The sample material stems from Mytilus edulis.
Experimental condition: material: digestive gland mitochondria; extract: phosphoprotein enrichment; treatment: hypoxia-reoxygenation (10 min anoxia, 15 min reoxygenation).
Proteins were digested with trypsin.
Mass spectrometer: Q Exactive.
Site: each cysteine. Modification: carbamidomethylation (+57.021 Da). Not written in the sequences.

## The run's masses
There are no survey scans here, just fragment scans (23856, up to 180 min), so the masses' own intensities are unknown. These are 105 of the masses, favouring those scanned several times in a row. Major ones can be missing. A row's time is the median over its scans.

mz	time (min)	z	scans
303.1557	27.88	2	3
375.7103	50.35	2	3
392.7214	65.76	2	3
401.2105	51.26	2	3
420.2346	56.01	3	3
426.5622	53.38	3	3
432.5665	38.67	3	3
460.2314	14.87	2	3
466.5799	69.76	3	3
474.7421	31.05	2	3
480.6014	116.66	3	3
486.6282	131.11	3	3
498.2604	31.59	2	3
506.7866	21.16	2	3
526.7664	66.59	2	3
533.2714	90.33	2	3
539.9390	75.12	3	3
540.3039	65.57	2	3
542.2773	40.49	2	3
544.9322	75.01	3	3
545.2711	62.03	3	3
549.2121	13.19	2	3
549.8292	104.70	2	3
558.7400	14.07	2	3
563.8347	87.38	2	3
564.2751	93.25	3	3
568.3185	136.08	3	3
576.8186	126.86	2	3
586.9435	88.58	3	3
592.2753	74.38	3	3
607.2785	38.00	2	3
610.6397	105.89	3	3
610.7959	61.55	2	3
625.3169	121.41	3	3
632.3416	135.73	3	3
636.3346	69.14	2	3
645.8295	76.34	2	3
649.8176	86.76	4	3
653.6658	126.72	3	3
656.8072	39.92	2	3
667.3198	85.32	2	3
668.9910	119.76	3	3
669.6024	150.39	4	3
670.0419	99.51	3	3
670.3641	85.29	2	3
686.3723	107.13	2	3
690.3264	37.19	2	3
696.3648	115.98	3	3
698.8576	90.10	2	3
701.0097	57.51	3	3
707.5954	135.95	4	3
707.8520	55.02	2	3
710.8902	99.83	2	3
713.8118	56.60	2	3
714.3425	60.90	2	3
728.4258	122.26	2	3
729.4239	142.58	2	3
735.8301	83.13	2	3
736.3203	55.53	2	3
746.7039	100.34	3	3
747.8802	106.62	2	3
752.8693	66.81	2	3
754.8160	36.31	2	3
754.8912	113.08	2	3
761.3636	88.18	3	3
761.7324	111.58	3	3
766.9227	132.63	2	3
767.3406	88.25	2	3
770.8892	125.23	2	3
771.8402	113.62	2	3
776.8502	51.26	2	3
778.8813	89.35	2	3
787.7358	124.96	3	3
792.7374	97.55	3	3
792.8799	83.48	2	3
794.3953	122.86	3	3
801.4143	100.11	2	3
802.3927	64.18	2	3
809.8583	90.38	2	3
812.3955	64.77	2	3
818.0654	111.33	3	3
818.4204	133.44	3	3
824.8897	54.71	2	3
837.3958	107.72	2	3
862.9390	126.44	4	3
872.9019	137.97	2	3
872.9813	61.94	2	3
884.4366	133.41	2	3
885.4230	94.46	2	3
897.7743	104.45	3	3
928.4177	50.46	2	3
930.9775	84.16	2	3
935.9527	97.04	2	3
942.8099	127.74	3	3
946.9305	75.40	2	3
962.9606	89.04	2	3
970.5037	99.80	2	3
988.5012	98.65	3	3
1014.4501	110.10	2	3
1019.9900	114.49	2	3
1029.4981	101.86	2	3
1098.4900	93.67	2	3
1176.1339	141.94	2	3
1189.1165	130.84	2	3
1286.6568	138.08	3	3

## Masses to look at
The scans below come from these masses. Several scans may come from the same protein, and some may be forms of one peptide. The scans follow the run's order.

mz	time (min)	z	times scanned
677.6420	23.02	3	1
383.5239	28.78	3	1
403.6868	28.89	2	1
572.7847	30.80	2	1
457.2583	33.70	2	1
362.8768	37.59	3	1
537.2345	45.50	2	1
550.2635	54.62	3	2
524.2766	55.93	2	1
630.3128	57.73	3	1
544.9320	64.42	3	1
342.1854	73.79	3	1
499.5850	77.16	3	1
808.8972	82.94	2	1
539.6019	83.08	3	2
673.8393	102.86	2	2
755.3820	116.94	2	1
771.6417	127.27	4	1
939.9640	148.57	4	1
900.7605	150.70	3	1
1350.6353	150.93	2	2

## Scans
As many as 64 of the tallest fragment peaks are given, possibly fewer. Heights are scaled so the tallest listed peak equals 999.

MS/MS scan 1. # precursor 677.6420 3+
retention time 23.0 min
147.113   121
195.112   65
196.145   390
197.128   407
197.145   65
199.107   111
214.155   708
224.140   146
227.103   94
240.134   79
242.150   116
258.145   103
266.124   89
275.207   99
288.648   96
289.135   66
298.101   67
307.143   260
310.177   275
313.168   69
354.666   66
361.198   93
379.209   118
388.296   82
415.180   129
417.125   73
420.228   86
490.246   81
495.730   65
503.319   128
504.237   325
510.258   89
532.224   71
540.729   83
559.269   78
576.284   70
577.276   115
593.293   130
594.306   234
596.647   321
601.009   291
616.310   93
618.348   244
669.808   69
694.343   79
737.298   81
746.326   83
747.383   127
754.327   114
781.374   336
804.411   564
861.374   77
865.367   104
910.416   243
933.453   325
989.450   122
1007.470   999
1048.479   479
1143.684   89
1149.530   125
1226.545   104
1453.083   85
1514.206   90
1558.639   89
Peak identities: 147.113 -> y1, 275.207 -> y2, 388.296 -> y3, 503.319 -> y4, 618.348 -> y5, 747.383 -> y6, 804.411 -> y7, 933.453 -> y8, 1048.479 -> y9, 1149.530 -> y10, 242.150 -> b2, 379.209 -> b3, 594.306 -> b5, 754.327 -> b6, 224.140 -> b2-H2O, 361.198 -> b3-H2O, 490.246 -> b4-NH3, 576.284 -> b5-H2O, 577.276 -> b5-NH3, 288.648 -> b5-H2O²⁺, 737.298 -> b6-NH3, 865.367 -> b7-NH3, 540.729 -> b9-H2O²⁺, 214.155 -> a2, 266.124 -> internal HQ, 417.125 -> internal GEDD
Best match: QLHQSCQTDEGEDDLKK
Confidence in the match: 99%
Alternative assignments: none
Source protein: COP9 signalosome complex subunit 2 (MEDL_5349, A0A8S3Q247)

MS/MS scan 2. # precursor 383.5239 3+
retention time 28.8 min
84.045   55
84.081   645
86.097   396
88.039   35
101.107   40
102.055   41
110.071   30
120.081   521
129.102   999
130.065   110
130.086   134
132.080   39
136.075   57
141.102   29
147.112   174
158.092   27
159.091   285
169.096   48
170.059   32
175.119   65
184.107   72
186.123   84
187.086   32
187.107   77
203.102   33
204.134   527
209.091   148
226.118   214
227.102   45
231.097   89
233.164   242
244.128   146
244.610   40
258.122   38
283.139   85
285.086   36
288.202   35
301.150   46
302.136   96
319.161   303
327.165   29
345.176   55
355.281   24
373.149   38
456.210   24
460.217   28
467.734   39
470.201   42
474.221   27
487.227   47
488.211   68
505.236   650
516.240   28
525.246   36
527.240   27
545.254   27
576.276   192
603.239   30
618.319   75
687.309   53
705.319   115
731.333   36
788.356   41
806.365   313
Peak identities: 147.112 -> y1, 204.134 -> y2, 319.161 -> y3, 505.236 -> y4, 576.276 -> y5, 705.319 -> y6, 806.365 -> y7, 467.734 -> y8²⁺, 525.246 -> y9²⁺, 129.102 -> y1-H2O, 130.086 -> y1-NH3, 186.123 -> y2-H2O, 301.150 -> y3-H2O, 302.136 -> y3-NH3, 487.227 -> y4-H2O, 488.211 -> y4-NH3, 244.610 -> y4-NH3²⁺, 687.309 -> y6-H2O, 788.356 -> y7-H2O, 516.240 -> y9-H2O²⁺, 187.107 -> a2, 327.165 -> internal DKT-H2O, 345.176 -> internal DKT, 373.149 -> internal AWD, 474.221 -> internal DKTE, 84.045 -> immonium E-H2O, 84.081 -> immonium K-NH3, 88.039 -> immonium D, 101.107 -> immonium K, 102.055 -> immonium E, 159.091 -> immonium W
Best match: VDKTEAWDGK
Confidence in the match: 99%
Alternative assignments: none
Source protein: protein disulfide-isomerase (MEDL_3783, A0A8S3PWP0)

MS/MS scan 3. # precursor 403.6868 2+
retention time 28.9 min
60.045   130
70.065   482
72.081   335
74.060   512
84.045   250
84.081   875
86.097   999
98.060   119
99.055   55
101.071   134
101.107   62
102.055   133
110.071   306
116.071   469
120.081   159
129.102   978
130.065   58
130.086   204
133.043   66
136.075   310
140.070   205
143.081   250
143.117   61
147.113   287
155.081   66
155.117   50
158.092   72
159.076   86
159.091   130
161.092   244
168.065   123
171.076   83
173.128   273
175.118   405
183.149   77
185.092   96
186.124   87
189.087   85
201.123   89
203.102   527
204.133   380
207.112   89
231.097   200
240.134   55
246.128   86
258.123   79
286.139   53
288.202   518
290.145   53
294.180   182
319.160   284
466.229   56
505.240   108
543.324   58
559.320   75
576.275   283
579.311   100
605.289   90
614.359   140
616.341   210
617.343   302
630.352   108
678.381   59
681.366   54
Relative to scan 2, this peptide measures about 342.19 Da lighter. Recurring here: scan 2's y1, y2, y3, y4 and y5.
Peak identities: 147.113 -> y1, 204.133 -> y2, 319.160 -> y3, 505.240 -> y4, 576.275 -> y5, 231.097 -> b2, 129.102 -> y1-H2O, 130.086 -> y1-NH3, 186.124 -> y2-H2O, 74.060 -> a1, 203.102 -> a2, 84.045 -> immonium E-H2O, 84.081 -> immonium K-NH3, 101.107 -> immonium K, 102.055 -> immonium E, 159.091 -> immonium W
Best match: TEAWDGK
Confidence in the match: 99%
Alternative assignments: none
Source protein: protein disulfide-isomerase (MEDL_3783, A0A8S3PWP0)

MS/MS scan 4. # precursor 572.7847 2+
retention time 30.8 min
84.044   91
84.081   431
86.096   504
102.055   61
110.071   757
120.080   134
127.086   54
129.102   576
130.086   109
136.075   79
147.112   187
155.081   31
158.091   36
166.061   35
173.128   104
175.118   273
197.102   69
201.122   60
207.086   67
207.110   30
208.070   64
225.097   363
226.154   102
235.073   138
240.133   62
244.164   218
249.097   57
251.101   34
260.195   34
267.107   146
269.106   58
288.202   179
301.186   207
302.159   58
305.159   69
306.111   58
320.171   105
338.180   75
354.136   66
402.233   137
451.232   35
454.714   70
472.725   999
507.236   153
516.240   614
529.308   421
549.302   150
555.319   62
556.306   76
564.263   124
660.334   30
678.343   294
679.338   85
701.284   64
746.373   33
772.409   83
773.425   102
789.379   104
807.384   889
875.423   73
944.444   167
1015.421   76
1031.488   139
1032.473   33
Peak identities: 147.112 -> y1, 244.164 -> y2, 301.186 -> y3, 402.233 -> y4, 549.302 -> y5, 678.343 -> y6, 807.384 -> y7, 944.444 -> y8, 472.725 -> y8²⁺, 516.240 -> y9²⁺, 201.122 -> b2, 338.180 -> b3, 129.102 -> y1-H2O, 130.086 -> y1-NH3, 226.154 -> y2-H2O, 660.334 -> y6-H2O, 789.379 -> y7-H2O, 507.236 -> y9-H2O²⁺, 320.171 -> b3-H2O, 173.128 -> a2, 564.263 -> precursor-NH3²⁺, 127.086 -> internal GP-CO, 155.081 -> internal GP, 197.102 -> internal SH-CO, 207.086 -> internal SH-H2O, 225.097 -> internal SH, 249.097 -> internal HE-H2O, 267.107 -> internal HE, 354.136 -> internal SHE, 84.044 -> immonium E-H2O, 84.081 -> immonium K-NH3, 86.096 -> immonium L/I, 102.055 -> immonium E, 110.071 -> immonium H, 120.080 -> immonium F
Best match: ISHEEFTGPK
Confidence in the match: 99%
Alternative assignments: none
Source protein: peptidylprolyl isomerase (MEDL_39664, A0A8S3T477)

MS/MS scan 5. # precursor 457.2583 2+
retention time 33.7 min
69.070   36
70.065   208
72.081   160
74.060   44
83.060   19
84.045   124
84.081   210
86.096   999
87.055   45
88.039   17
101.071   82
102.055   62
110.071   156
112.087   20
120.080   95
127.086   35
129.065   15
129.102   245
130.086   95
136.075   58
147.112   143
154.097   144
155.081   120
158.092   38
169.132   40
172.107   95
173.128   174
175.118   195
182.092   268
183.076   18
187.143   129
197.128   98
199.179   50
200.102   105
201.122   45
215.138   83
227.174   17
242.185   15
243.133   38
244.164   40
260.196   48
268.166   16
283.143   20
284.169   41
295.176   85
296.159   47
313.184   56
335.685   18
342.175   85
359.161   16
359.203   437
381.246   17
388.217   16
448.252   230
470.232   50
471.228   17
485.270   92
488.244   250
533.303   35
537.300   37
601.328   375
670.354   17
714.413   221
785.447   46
Peak identities: 175.118 -> y1, 359.203 -> y3, 488.244 -> y4, 601.328 -> y5, 714.413 -> y6, 785.447 -> y7, 200.102 -> b2, 313.184 -> b3, 158.092 -> y1-NH3, 342.175 -> y3-NH3, 470.232 -> y4-H2O, 182.092 -> b2-H2O, 183.076 -> b2-NH3, 295.176 -> b3-H2O, 296.159 -> b3-NH3, 537.300 -> b5-H2O, 101.071 -> a1, 172.107 -> a2, 448.252 -> precursor-H2O²⁺, 199.179 -> internal II-CO, 215.138 -> internal IE-CO, 227.174 -> internal II, 243.133 -> internal IE, 70.065 -> immonium P, 84.045 -> immonium E-H2O, 86.096 -> immonium L/I, 102.055 -> immonium E, 112.087 -> immonium R-NH3
Best match: QAIIEPSR
Confidence in the match: 99%
Alternative assignments: none
Source protein: Mitochondrial import inner membrane translocase subunit TIM50 (MEDL_65062, A0A8S3V7C5)

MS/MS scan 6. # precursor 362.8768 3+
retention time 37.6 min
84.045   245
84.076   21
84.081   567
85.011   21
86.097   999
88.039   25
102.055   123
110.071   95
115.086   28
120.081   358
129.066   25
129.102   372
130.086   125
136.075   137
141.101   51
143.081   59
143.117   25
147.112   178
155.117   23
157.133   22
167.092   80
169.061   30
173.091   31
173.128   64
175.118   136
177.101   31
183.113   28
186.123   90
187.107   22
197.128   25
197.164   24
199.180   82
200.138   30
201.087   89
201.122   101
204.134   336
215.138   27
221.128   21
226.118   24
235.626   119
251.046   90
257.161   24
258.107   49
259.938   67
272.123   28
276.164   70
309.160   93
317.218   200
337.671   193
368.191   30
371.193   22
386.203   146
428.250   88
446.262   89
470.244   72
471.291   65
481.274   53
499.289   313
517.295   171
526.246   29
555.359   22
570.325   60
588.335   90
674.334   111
Peak identities: 147.112 -> y1, 204.134 -> y2, 317.218 -> y3, 446.262 -> y4, 517.295 -> y5, 588.335 -> y6, 200.138 -> b2, 257.161 -> b3, 386.203 -> b4, 499.289 -> b5, 570.325 -> b6, 129.102 -> y1-H2O, 130.086 -> y1-NH3, 186.123 -> y2-H2O, 187.107 -> y2-NH3, 428.250 -> y4-H2O, 183.113 -> b2-NH3, 120.081 -> b3-H2O²⁺, 368.191 -> b4-H2O, 481.274 -> b5-H2O, 471.291 -> a5, 115.086 -> internal AA-CO, 129.066 -> internal AG, 143.081 -> internal AA, 173.091 -> internal AE-CO, 201.087 -> internal AE, 258.107 -> internal AGE, 272.123 -> internal AAE, 371.193 -> internal AGEL, 84.045 -> immonium E-H2O, 84.081 -> immonium K-NH3, 86.097 -> immonium L/I, 102.055 -> immonium E
Best match: KAGELAAELGK
Confidence in the match: 99%
Alternative assignments: none
Source protein: MYO16 (MEDL_20256, A0A8S3RGF5)

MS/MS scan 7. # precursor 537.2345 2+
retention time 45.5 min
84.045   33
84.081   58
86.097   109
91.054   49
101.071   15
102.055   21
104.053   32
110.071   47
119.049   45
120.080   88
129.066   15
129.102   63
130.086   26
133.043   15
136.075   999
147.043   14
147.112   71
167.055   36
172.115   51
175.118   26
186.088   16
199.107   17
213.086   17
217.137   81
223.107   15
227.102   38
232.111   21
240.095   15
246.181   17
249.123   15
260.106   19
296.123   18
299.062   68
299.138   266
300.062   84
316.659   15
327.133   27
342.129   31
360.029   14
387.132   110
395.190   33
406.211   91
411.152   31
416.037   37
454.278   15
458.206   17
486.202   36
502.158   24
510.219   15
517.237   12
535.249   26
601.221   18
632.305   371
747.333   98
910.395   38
Peak identities: 147.112 -> y1, 246.181 -> y2, 406.211 -> y3, 535.249 -> y4, 632.305 -> y5, 316.659 -> y5²⁺, 747.333 -> y6, 910.395 -> y7, 327.133 -> b2, 129.102 -> y1-H2O, 130.086 -> y1-NH3, 517.237 -> y4-H2O, 299.138 -> a2, 199.107 -> internal PE-CO, 213.086 -> internal DP, 227.102 -> internal PE, 232.111 -> internal CV-CO, 260.106 -> internal CV, 342.129 -> internal DPE, 387.132 -> internal PEC, 486.202 -> internal PECV, 502.158 -> internal DPEC, 84.045 -> immonium E-H2O, 84.081 -> immonium K-NH3, 102.055 -> immonium E, 133.043 -> immonium C(cam), 136.075 -> immonium Y
Best match: YYDPECVK
Confidence in the match: 99%
Alternative assignments: none
Source protein: Large ribosomal subunit protein uL15m (MEDL_67287, A0A8S3VDF7)

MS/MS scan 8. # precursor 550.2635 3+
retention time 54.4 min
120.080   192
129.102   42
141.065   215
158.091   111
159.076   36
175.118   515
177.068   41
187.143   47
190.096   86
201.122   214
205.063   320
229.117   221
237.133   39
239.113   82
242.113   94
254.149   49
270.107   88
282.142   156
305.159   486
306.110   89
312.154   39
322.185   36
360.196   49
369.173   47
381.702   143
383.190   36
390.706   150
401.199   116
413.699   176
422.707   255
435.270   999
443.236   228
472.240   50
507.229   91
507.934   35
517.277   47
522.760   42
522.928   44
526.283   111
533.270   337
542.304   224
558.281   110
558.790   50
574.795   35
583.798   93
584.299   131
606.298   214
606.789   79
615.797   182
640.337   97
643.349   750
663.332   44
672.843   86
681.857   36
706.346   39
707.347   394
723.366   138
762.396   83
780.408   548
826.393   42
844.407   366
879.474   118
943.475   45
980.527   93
Peak identities: 175.118 -> y1, 360.196 -> y3, 507.229 -> y4, 606.298 -> y5, 707.347 -> y6, 844.407 -> y7, 422.707 -> y7²⁺, 943.475 -> y8, 472.240 -> y8²⁺, 522.760 -> y9²⁺, 558.281 -> y10²⁺, 615.797 -> y11²⁺, 205.063 -> b2, 306.110 -> b3, 158.091 -> y1-NH3, 443.236 -> y4-CH4SO, 542.304 -> y5-CH4SO, 643.349 -> y6-CH4SO, 780.408 -> y7-CH4SO, 826.393 -> y7-H2O, 390.706 -> y7-CH4SO²⁺, 413.699 -> y7-H2O²⁺, 879.474 -> y8-CH4SO, 980.527 -> y9-CH4SO, 526.283 -> y10-CH4SO²⁺, 583.798 -> y11-CH4SO²⁺, 606.789 -> y11-H2O²⁺, 663.332 -> y12-H2O²⁺, 141.065 -> b2-CH4SO, 242.113 -> b3-CH4SO, 177.068 -> a2, 401.199 -> internal TLDA, 584.299 -> y11-CH4SO²⁺+i
Best match: M[Oxidation]GTLDATVHTVM[Oxidation]ANR
Confidence in the match: 99%
Alternative assignments: none
Source protein: protein disulfide-isomerase (MEDL_3783, A0A8S3PWP0)

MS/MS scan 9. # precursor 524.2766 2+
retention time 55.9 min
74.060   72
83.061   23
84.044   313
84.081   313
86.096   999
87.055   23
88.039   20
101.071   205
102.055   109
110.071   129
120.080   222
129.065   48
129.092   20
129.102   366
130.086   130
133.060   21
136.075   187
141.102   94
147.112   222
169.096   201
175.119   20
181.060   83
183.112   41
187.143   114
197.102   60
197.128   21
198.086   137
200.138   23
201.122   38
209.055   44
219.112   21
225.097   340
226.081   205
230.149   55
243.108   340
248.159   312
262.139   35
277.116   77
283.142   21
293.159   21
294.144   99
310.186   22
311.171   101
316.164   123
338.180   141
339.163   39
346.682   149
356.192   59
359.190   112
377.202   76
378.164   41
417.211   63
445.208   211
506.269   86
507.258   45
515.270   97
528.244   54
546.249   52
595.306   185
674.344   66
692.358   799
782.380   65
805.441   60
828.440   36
Peak identities: 147.112 -> y1, 248.159 -> y2, 377.202 -> y3, 595.306 -> y5, 692.358 -> y6, 346.682 -> y6²⁺, 805.441 -> y7, 243.108 -> b2, 356.192 -> b3, 129.102 -> y1-H2O, 130.086 -> y1-NH3, 230.149 -> y2-H2O, 359.190 -> y3-H2O, 674.344 -> y6-H2O, 225.097 -> b2-H2O, 226.081 -> b2-NH3, 338.180 -> b3-H2O, 339.163 -> b3-NH3, 506.269 -> b5-H2O, 507.258 -> b5-NH3, 782.380 -> b7-H2O, 101.071 -> a1, 515.270 -> precursor-H2O²⁺, 141.102 -> internal PA-CO, 169.096 -> internal PA, 219.112 -> internal AF, 277.116 -> internal FE, 316.164 -> internal PAF, 378.164 -> internal FET, 445.208 -> internal PAFE, 74.060 -> immonium T, 84.044 -> immonium E-H2O, 84.081 -> immonium K-NH3, 86.096 -> immonium L/I, 87.055 -> immonium N, 102.055 -> immonium E, 120.080 -> immonium F
Best match: QNIPAFETK
Confidence in the match: 99%
Alternative assignments: none
Source protein: MYO16 (MEDL_20256, A0A8S3RGF5)

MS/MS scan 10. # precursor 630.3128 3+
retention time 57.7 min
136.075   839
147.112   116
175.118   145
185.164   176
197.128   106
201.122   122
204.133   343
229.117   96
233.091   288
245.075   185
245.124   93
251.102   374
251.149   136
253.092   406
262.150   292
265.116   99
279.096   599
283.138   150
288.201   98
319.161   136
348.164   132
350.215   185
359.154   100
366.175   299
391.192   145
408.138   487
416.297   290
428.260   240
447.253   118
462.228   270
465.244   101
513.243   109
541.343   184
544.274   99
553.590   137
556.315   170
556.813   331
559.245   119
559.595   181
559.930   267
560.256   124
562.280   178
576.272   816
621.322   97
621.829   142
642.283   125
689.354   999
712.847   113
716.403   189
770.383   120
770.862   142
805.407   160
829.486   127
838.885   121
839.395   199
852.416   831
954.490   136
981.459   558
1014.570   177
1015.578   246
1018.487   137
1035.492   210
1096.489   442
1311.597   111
Peak identities: 147.112 -> y1, 204.133 -> y2, 319.161 -> y3, 447.253 -> y4, 562.280 -> y5, 805.407 -> y7, 1035.492 -> y9, 1311.597 -> y11, 712.847 -> y12²⁺, 838.885 -> y14²⁺, 559.595 -> y14³⁺, 350.215 -> b3, 465.244 -> b4, 544.274 -> y5-H2O, 185.164 -> a2, 559.930 -> y14³⁺+i
Best match: VLHDLFETEDKDKDGK
Confidence in the match: 99%
Alternative assignments: none
Source protein: peptidylprolyl isomerase (MEDL_39664, A0A8S3T477)
Another precursor seems to contribute: YDEYLNAESR (2+), giving 175.118 -> y1, 262.150 -> y2, 279.096 -> b2, 391.192 -> y3, 408.138 -> b3, 462.228 -> y4, 576.272 -> y5, 689.354 -> y6, 852.416 -> y7, 981.459 -> y8, 1096.489 -> y9

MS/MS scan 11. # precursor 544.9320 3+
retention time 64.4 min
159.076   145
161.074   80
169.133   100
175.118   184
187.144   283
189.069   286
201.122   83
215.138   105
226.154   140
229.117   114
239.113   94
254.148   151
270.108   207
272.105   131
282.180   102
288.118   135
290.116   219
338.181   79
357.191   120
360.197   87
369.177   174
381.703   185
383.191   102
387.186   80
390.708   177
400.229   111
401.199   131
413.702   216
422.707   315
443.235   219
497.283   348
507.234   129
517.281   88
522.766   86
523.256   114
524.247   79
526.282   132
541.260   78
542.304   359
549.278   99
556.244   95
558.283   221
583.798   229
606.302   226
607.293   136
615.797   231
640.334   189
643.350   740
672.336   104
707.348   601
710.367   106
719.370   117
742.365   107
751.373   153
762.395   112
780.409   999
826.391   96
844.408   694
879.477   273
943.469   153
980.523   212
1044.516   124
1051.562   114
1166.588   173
Against scan 8, the neutral mass is about 15.99 Da lighter. The peaks in common include scan 8's y5, y6, y7, y7²⁺, y8, y9²⁺, y10²⁺ and y11²⁺. Moved by the same mass: that scan's b2 to 189.069, b3 to 290.116.
Peak identities: 175.118 -> y1, 360.197 -> y3, 507.234 -> y4, 606.302 -> y5, 707.348 -> y6, 844.408 -> y7, 422.707 -> y7²⁺, 943.469 -> y8, 1044.516 -> y9, 522.766 -> y9²⁺, 558.283 -> y10²⁺, 615.797 -> y11²⁺, 672.336 -> y12²⁺, 751.373 -> y14²⁺, 189.069 -> b2, 290.116 -> b3, 443.235 -> y4-CH4SO, 542.304 -> y5-CH4SO, 643.350 -> y6-CH4SO, 780.409 -> y7-CH4SO, 826.391 -> y7-H2O, 390.708 -> y7-CH4SO²⁺, 413.702 -> y7-H2O²⁺, 879.477 -> y8-CH4SO, 980.523 -> y9-CH4SO, 1051.562 -> y10-CH4SO, 526.282 -> y10-CH4SO²⁺, 549.278 -> y10-H2O²⁺, 1166.588 -> y11-CH4SO, 583.798 -> y11-CH4SO²⁺, 719.370 -> y14-CH4SO²⁺, 742.365 -> y14-H2O²⁺, 272.105 -> b3-H2O, 161.074 -> a2, 270.108 -> internal DAT-H2O, 288.118 -> internal DAT, 338.181 -> internal TVH, 387.186 -> internal GTLD, 401.199 -> internal TLDA
Best match: MGTLDATVHTVM[Oxidation]ANR
Confidence in the match: 99%
Alternative assignments: none
Source protein: protein disulfide-isomerase (MEDL_3783, A0A8S3PWP0)

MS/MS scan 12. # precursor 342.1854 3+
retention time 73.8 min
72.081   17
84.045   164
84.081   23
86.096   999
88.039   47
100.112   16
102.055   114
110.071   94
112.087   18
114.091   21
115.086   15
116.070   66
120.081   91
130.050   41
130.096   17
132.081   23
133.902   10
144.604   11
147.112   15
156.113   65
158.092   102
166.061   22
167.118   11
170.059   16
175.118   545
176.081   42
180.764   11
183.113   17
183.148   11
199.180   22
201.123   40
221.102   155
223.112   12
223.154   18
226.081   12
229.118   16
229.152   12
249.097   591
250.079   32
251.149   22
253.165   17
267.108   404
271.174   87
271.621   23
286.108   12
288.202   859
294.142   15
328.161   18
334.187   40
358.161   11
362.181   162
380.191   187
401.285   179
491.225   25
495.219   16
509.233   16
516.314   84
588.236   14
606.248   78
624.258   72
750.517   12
Peak identities: 175.118 -> y1, 288.202 -> y2, 144.604 -> y2²⁺, 401.285 -> y3, 516.314 -> y4, 267.108 -> b2, 380.191 -> b3, 509.233 -> b4, 624.258 -> b5, 158.092 -> y1-NH3, 271.174 -> y2-NH3, 249.097 -> b2-H2O, 362.181 -> b3-H2O, 491.225 -> b4-H2O, 606.248 -> b5-H2O, 102.055 -> a1, 201.123 -> internal DL-CO, 223.154 -> internal HI-CO, 229.118 -> internal DL, 251.149 -> internal HI, 358.161 -> internal IED, 495.219 -> internal HIED, 84.045 -> immonium E-H2O, 86.096 -> immonium L/I, 88.039 -> immonium D, 110.071 -> immonium H, 112.087 -> immonium R-NH3
Best match: EHIEDLLR
Confidence in the match: 99%
Alternative assignments: none
Source protein: COP9 signalosome complex subunit 2 (MEDL_5349, A0A8S3Q247)

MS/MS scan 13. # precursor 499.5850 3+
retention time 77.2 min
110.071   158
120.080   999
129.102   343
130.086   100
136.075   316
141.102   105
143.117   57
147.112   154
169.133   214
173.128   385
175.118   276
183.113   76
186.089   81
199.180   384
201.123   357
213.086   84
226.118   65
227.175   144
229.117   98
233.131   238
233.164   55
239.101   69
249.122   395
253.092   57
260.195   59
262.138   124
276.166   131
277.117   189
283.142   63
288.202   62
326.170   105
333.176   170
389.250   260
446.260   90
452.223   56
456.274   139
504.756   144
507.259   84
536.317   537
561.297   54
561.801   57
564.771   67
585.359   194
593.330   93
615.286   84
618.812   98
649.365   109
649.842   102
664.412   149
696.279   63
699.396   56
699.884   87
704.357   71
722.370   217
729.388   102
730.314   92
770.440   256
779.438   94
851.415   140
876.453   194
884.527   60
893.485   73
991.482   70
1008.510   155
Peak identities: 175.118 -> y1, 276.166 -> y2, 389.250 -> y3, 536.317 -> y4, 664.412 -> y5, 779.438 -> y6, 893.485 -> y7, 1008.510 -> y8, 504.756 -> y8²⁺, 561.297 -> y9²⁺, 618.812 -> y10²⁺, 876.453 -> y7-NH3, 991.482 -> y8-NH3, 233.131 -> a2, 120.080 -> immonium F, 561.801 -> y9²⁺+i
Best match: M[Oxidation]IDIDNDKFLTR
Confidence in the match: 99%
Alternative assignments: none
Source protein: peptidylprolyl isomerase (MEDL_39664, A0A8S3T477)

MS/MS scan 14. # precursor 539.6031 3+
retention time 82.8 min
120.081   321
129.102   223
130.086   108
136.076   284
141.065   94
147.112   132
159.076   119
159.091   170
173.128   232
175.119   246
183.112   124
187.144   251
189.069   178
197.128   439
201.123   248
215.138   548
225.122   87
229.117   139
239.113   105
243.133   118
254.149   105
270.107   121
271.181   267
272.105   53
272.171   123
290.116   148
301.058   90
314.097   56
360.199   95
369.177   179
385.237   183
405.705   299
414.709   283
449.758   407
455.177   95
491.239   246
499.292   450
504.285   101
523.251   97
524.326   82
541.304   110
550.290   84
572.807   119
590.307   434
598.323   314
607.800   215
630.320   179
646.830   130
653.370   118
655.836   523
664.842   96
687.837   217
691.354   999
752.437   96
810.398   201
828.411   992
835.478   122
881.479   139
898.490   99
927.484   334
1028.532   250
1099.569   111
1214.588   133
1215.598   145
Relative to scan 11, the neutral mass is about 15.99 Da lighter. Recurring here: scan 11's b2, b3, y1 and y3. Moved by the same mass, divided by the ion's charge: scan 11's y4 to 491.239, y5 to 590.307, y6 to 691.354, y7 to 828.411, y7²⁺ to 414.709.
Peak identities: 175.119 -> y1, 360.199 -> y3, 491.239 -> y4, 590.307 -> y5, 691.354 -> y6, 828.411 -> y7, 414.709 -> y7²⁺, 927.484 -> y8, 1028.532 -> y9, 1099.569 -> y10, 550.290 -> y10²⁺, 1214.588 -> y11, 607.800 -> y11²⁺, 189.069 -> b2, 290.116 -> b3, 810.398 -> y7-H2O, 405.705 -> y7-H2O²⁺, 272.105 -> b3-H2O, 141.065 -> internal GT-H2O, 159.076 -> internal GT, 173.128 -> internal TV-CO, 183.112 -> internal TV-H2O, 187.144 -> internal TL-CO, 197.128 -> internal TL-H2O, 201.123 -> internal TV, 215.138 -> internal TL, 229.117 -> internal LD, 239.113 -> internal HT, 1215.598 -> y11+i
Best match: MGTLDATVHTVMANR
Confidence in the match: 99%
Alternative assignments: none
Source protein: protein disulfide-isomerase (MEDL_3783, A0A8S3PWP0)

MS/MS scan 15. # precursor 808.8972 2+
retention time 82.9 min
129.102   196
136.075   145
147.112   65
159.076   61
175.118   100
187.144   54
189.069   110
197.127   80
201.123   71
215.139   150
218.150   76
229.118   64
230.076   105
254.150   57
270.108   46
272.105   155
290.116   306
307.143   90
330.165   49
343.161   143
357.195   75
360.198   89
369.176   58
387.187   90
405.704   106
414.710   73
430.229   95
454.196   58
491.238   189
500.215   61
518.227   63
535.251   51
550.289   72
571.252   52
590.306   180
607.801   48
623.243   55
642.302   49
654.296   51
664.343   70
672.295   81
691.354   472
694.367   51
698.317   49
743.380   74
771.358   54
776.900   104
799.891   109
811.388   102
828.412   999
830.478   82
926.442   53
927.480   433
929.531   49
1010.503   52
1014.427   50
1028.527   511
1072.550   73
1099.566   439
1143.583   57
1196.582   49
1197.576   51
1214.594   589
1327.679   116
Same neutral mass as scan 14, at another charge and at about the same time. The peaks in common include that scan's y7, y7²⁺, y8, y9, y10, y10²⁺, y11 and y11²⁺.
Peak identities: 175.118 -> y1, 360.198 -> y3, 491.238 -> y4, 590.306 -> y5, 691.354 -> y6, 828.412 -> y7, 414.710 -> y7²⁺, 927.480 -> y8, 1028.527 -> y9, 1099.566 -> y10, 550.289 -> y10²⁺, 1214.594 -> y11, 607.801 -> y11²⁺, 1327.679 -> y12, 664.343 -> y12²⁺, 743.380 -> y14²⁺, 189.069 -> b2, 290.116 -> b3, 518.227 -> b5, 926.442 -> b9, 811.388 -> y7-NH3, 405.704 -> y7-H2O²⁺, 1196.582 -> y11-H2O, 1197.576 -> y11-NH3, 272.105 -> b3-H2O, 500.215 -> b5-H2O, 571.252 -> b6-H2O, 672.295 -> b7-H2O, 799.891 -> precursor-H2O²⁺, 159.076 -> internal GT, 187.144 -> internal TL-CO, 197.127 -> internal TL-H2O, 201.123 -> internal TV, 215.139 -> internal TL, 229.118 -> internal LD, 330.165 -> internal TLD, 387.187 -> internal GTLD
Best match: MGTLDATVHTVMANR
Confidence in the match: 99%
Alternative assignments: none
Source protein: protein disulfide-isomerase (MEDL_3783, A0A8S3PWP0)

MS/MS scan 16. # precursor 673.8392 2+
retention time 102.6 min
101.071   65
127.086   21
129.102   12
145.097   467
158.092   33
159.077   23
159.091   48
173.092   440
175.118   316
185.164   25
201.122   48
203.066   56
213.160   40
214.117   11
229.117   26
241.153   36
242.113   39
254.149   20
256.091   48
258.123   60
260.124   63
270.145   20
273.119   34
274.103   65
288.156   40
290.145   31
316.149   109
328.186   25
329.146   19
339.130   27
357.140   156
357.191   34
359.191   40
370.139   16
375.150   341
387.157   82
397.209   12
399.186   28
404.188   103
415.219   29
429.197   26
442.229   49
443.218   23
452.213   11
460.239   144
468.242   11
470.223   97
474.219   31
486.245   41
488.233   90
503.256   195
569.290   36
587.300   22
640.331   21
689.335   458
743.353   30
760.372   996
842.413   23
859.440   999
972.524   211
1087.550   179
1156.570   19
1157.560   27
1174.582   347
Peak identities: 175.118 -> y1, 290.145 -> y2, 404.188 -> y3, 503.256 -> y4, 689.335 -> y5, 760.372 -> y6, 859.440 -> y7, 972.524 -> y8, 1087.550 -> y9, 1174.582 -> y10, 173.092 -> b2, 260.124 -> b3, 375.150 -> b4, 488.233 -> b5, 587.300 -> b6, 158.092 -> y1-NH3, 273.119 -> y2-NH3, 842.413 -> y7-NH3, 1156.570 -> y10-H2O, 1157.560 -> y10-NH3, 242.113 -> b3-H2O, 357.140 -> b4-H2O, 470.223 -> b5-H2O, 569.290 -> b6-H2O, 640.331 -> b7-H2O, 145.097 -> a2, 460.239 -> a5, 159.077 -> internal AS, 185.164 -> internal IV-CO, 201.122 -> internal DI-CO, 203.066 -> internal SD, 213.160 -> internal IV, 214.117 -> internal VN, 229.117 -> internal DI, 256.091 -> internal ASD-H2O, 258.123 -> internal AW, 274.103 -> internal ASD, 316.149 -> internal SDI, 328.186 -> internal DIV, 329.146 -> internal VND, 357.191 -> internal VAW, 415.219 -> internal SDIV, 159.091 -> immonium W
Best match: TASDIVAWVNDR
Confidence in the match: 99%
Alternative assignments: none
Source protein: protein disulfide-isomerase (MEDL_3783, A0A8S3PWP0)

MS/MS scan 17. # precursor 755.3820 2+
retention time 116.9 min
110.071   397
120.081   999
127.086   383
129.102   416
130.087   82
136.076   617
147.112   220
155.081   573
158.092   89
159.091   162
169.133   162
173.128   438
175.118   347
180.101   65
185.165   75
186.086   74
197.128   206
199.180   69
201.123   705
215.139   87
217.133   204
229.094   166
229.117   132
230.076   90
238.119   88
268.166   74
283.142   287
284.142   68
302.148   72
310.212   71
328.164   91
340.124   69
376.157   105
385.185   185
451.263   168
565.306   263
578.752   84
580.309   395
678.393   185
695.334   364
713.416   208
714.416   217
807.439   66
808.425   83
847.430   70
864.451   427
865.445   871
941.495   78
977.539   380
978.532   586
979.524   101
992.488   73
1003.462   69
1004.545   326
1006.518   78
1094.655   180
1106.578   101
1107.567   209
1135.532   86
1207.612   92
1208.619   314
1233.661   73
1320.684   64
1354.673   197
Peak identities: 175.118 -> y1, 451.263 -> y3, 580.309 -> y4, 695.334 -> y5, 808.425 -> y6, 865.445 -> y7, 978.532 -> y8, 1107.567 -> y9, 1208.619 -> y10, 155.081 -> b2, 302.148 -> b3, 158.092 -> y1-NH3, 847.430 -> y7-H2O, 284.142 -> b3-H2O, 385.185 -> b4-H2O, 127.086 -> a2, 201.123 -> internal IN[Deamidated]-CO, 229.117 -> internal IN[Deamidated], 120.081 -> immonium F, 136.076 -> immonium Y
Best match: GPFTEIGIN[Deamidated]EYLR
Confidence in the match: 99%
Alternative assignments: none
Source protein: protein disulfide-isomerase (MEDL_3783, A0A8S3PWP0)

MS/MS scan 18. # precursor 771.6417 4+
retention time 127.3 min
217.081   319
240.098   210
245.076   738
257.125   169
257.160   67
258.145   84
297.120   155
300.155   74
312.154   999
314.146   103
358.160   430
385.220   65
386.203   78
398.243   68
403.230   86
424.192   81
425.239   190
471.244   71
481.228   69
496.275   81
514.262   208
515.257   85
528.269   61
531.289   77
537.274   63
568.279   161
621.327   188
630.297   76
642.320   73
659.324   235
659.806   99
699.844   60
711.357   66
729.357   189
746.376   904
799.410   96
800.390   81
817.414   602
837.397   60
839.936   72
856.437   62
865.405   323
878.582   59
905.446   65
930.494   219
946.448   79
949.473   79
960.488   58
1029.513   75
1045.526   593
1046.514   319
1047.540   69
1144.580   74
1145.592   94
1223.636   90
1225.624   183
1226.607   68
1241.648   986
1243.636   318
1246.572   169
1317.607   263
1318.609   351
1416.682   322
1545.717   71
Peak identities: 403.230 -> y3, 531.289 -> y4, 746.376 -> y6, 817.414 -> y7, 930.494 -> y8, 1045.526 -> y9, 1144.580 -> y10, 1241.648 -> y11, 621.327 -> y11²⁺, 245.076 -> b2, 358.160 -> b3, 471.244 -> b4, 1246.572 -> b10, 1317.607 -> b11, 1416.682 -> b12, 865.405 -> b15²⁺, 257.160 -> y2-H2O, 258.145 -> y2-NH3, 385.220 -> y3-H2O, 386.203 -> y3-NH3, 514.262 -> y4-NH3, 642.320 -> y5-NH3, 729.357 -> y6-NH3, 799.410 -> y7-H2O, 800.390 -> y7-NH3, 1223.636 -> y11-H2O, 699.844 -> b12-H2O²⁺, 217.081 -> a2, 257.125 -> internal QQ, 300.155 -> internal DLA, 312.154 -> internal PVD, 314.146 -> internal QQG, 424.192 -> internal IM[Oxidation]Y, 425.239 -> internal IPVD, 496.275 -> internal PVDLA, 537.274 -> internal LIM[Oxidation]Y, 1145.592 -> y10+i, 1318.609 -> b11+i
Best match: DELIM[Oxidation]YLSHQAVQQGIPVDLASQQQQK
Confidence in the match: 99%
Alternative assignments: none
Source protein: peptidylprolyl isomerase (MEDL_39664, A0A8S3T477)

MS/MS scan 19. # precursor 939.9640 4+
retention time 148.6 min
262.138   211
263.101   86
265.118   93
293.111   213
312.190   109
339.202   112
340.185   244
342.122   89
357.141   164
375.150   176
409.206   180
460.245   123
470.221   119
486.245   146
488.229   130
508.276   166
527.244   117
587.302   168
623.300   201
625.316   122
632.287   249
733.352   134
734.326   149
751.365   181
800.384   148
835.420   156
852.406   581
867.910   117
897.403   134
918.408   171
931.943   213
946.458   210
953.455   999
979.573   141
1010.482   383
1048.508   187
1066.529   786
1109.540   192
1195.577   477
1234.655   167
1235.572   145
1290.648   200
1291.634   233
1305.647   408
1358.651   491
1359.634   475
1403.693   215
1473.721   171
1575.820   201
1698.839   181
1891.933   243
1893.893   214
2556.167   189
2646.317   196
Peak identities: 262.138 -> y2, 409.206 -> y3, 508.276 -> y4, 623.300 -> y5, 751.365 -> y6, 852.406 -> y7, 953.455 -> y8, 1066.529 -> y9, 1195.577 -> y10, 1358.651 -> y11, 375.150 -> b4, 488.229 -> b5, 587.302 -> b6, 1891.933 -> b17, 946.458 -> b17²⁺, 733.352 -> y6-H2O, 734.326 -> y6-NH3, 357.141 -> b4-H2O, 470.221 -> b5-H2O, 263.101 -> internal FD, 265.118 -> internal YT, 293.111 -> internal YE, 340.185 -> internal PEI, 632.287 -> internal PEIYE
Best match: TASDIVAWVN[Deamidated]DRYTANLPAPEIYEITTQDVFDK
Confidence in the match: 50%
Alternative assignments: TASDIVAWVNDRYTAN[Deamidated]LPAPEIYEITTQDVFDK [40%]
Source protein: protein disulfide-isomerase (MEDL_3783, A0A8S3PWP0)

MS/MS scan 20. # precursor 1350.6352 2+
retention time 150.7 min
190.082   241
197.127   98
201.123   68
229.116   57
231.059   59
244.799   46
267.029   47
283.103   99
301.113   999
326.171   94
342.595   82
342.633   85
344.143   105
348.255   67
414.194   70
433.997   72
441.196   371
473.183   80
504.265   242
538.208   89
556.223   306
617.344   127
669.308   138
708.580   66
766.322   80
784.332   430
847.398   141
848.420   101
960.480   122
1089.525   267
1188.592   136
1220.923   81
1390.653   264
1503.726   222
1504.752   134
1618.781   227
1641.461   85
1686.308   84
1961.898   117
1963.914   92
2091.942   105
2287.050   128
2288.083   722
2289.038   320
Peak identities: 504.265 -> y4, 617.344 -> y5, 847.398 -> y7, 960.480 -> y8, 1089.525 -> y9, 1188.592 -> y10, 1390.653 -> y12, 1503.726 -> y13, 1618.781 -> y14, 1961.898 -> y17, 2287.050 -> y20, 301.113 -> b3, 414.194 -> b4, 283.103 -> b3-H2O, 197.127 -> internal PV, 201.123 -> internal LS, 229.116 -> internal VE, 231.059 -> internal DD, 326.171 -> internal PVE, 344.143 -> internal VED, 441.196 -> internal PVED, 473.183 -> internal EDDI, 556.223 -> internal PVEDD, 669.308 -> internal PVEDDI
Best match: DGQLPVEDDIDLSDVELDDLKDEL
Confidence in the match: 99%
Alternative assignments: none
Source protein: protein disulfide-isomerase (MEDL_3783, A0A8S3PWP0)

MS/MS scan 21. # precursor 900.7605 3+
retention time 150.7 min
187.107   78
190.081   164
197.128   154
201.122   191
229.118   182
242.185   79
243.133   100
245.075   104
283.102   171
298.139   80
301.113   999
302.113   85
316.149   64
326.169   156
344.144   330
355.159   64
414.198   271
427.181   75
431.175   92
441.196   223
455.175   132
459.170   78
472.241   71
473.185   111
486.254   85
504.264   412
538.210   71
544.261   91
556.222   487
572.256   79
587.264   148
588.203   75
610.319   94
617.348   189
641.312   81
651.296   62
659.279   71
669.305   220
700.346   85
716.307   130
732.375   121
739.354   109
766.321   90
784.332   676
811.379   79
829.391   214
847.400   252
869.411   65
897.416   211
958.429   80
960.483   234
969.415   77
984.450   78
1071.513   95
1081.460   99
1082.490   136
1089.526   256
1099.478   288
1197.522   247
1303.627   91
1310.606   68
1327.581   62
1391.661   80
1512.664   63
Same neutral mass as scan 20, in a different charge state and at about the same time. Shared peaks include scan 20's b3, b4, y4, y5, y7, y8 and y9.
Peak identities: 504.264 -> y4, 617.348 -> y5, 732.375 -> y6, 847.400 -> y7, 960.483 -> y8, 1089.526 -> y9, 1303.627 -> y11, 301.113 -> b3, 414.198 -> b4, 610.319 -> b6, 739.354 -> b7, 969.415 -> b9, 1082.490 -> b10, 1197.522 -> b11, 1310.606 -> b12, 1512.664 -> b14, 243.133 -> y2-H2O, 486.254 -> y4-H2O, 829.391 -> y7-H2O, 1071.513 -> y9-H2O, 283.102 -> b3-H2O, 197.128 -> internal PV, 201.122 -> internal LS, 229.118 -> internal VE, 242.185 -> internal LK, 245.075 -> internal ED, 298.139 -> internal DLS-H2O, 316.149 -> internal DLS, 326.169 -> internal PVE, 344.144 -> internal VED, 431.175 -> internal DLSD, 441.196 -> internal PVED, 459.170 -> internal VEDD, 472.241 -> internal DDLK, 473.185 -> internal EDDI, 556.222 -> internal PVEDD, 669.305 -> internal PVEDDI
Best match: DGQLPVEDDIDLSDVELDDLKDEL
Confidence in the match: 99%
Alternative assignments: none
Source protein: protein disulfide-isomerase (MEDL_3783, A0A8S3PWP0)

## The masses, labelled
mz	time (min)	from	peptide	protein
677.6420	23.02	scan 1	QLHQSCQTDEGEDDLKK	COP9 signalosome complex subunit 2 (A0A8S3Q247)
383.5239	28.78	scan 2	VDKTEAWDGK	protein disulfide-isomerase (A0A8S3PWP0)
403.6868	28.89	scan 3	TEAWDGK	protein disulfide-isomerase (A0A8S3PWP0)
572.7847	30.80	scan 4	ISHEEFTGPK	peptidylprolyl isomerase (A0A8S3T477)
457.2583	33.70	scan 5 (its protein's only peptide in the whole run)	QAIIEPSR	Mitochondrial import inner membrane translocase subunit TIM50 (A0A8S3V7C5) (rests on one peptide)
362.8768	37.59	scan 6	KAGELAAELGK	MYO16 (A0A8S3RGF5)
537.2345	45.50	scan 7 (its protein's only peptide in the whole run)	YYDPECVK	Large ribosomal subunit protein uL15m (A0A8S3VDF7) (rests on one peptide)
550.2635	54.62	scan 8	M[Oxidation]GTLDATVHTVM[Oxidation]ANR	protein disulfide-isomerase (A0A8S3PWP0)
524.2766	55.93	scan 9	QNIPAFETK	MYO16 (A0A8S3RGF5)
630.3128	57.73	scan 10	VLHDLFETEDKDKDGK	peptidylprolyl isomerase (A0A8S3T477)
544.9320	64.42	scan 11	MGTLDATVHTVM[Oxidation]ANR	protein disulfide-isomerase (A0A8S3PWP0)
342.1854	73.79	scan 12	EHIEDLLR	COP9 signalosome complex subunit 2 (A0A8S3Q247)
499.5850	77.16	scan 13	M[Oxidation]IDIDNDKFLTR	peptidylprolyl isomerase (A0A8S3T477)
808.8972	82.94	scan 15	MGTLDATVHTVMANR	protein disulfide-isomerase (A0A8S3PWP0)
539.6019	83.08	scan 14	MGTLDATVHTVMANR	protein disulfide-isomerase (A0A8S3PWP0)
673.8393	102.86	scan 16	TASDIVAWVNDR	protein disulfide-isomerase (A0A8S3PWP0)
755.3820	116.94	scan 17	GPFTEIGIN[Deamidated]EYLR	protein disulfide-isomerase (A0A8S3PWP0)
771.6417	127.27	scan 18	DELIM[Oxidation]YLSHQAVQQGIPVDLASQQQQK	peptidylprolyl isomerase (A0A8S3T477)
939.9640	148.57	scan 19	TASDIVAWVN[Deamidated]DRYTANLPAPEIYEITTQDVFDK (uncertain)	protein disulfide-isomerase (A0A8S3PWP0)
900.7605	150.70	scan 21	DGQLPVEDDIDLSDVELDDLKDEL	protein disulfide-isomerase (A0A8S3PWP0)
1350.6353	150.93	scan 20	DGQLPVEDDIDLSDVELDDLKDEL	protein disulfide-isomerase (A0A8S3PWP0)

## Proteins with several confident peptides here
- Scans 1 and 12: 2 peptides of COP9 signalosome complex subunit 2 (MEDL_5349, A0A8S3Q247). These scans cover residues 168-184 and 339-346 of its 436 residues.
- Scans 2, 3, 8, 11, 14, 15, 16, 17, 19, 20 and 21: 7 peptides of protein disulfide-isomerase (MEDL_3783, A0A8S3PWP0). These scans cover residues 70-84, 114-146, 231-243 and 261-294 of its 294 residues.
- Scans 4, 10, 13 and 18: 4 peptides of peptidylprolyl isomerase (MEDL_39664, A0A8S3T477). These scans cover residues 100-164 of its 168 residues.
- Scans 6 and 9: 2 peptides of MYO16 (MEDL_20256, A0A8S3RGF5). These scans cover residues 1704-1714 and 1956-1964 of its 2079 residues.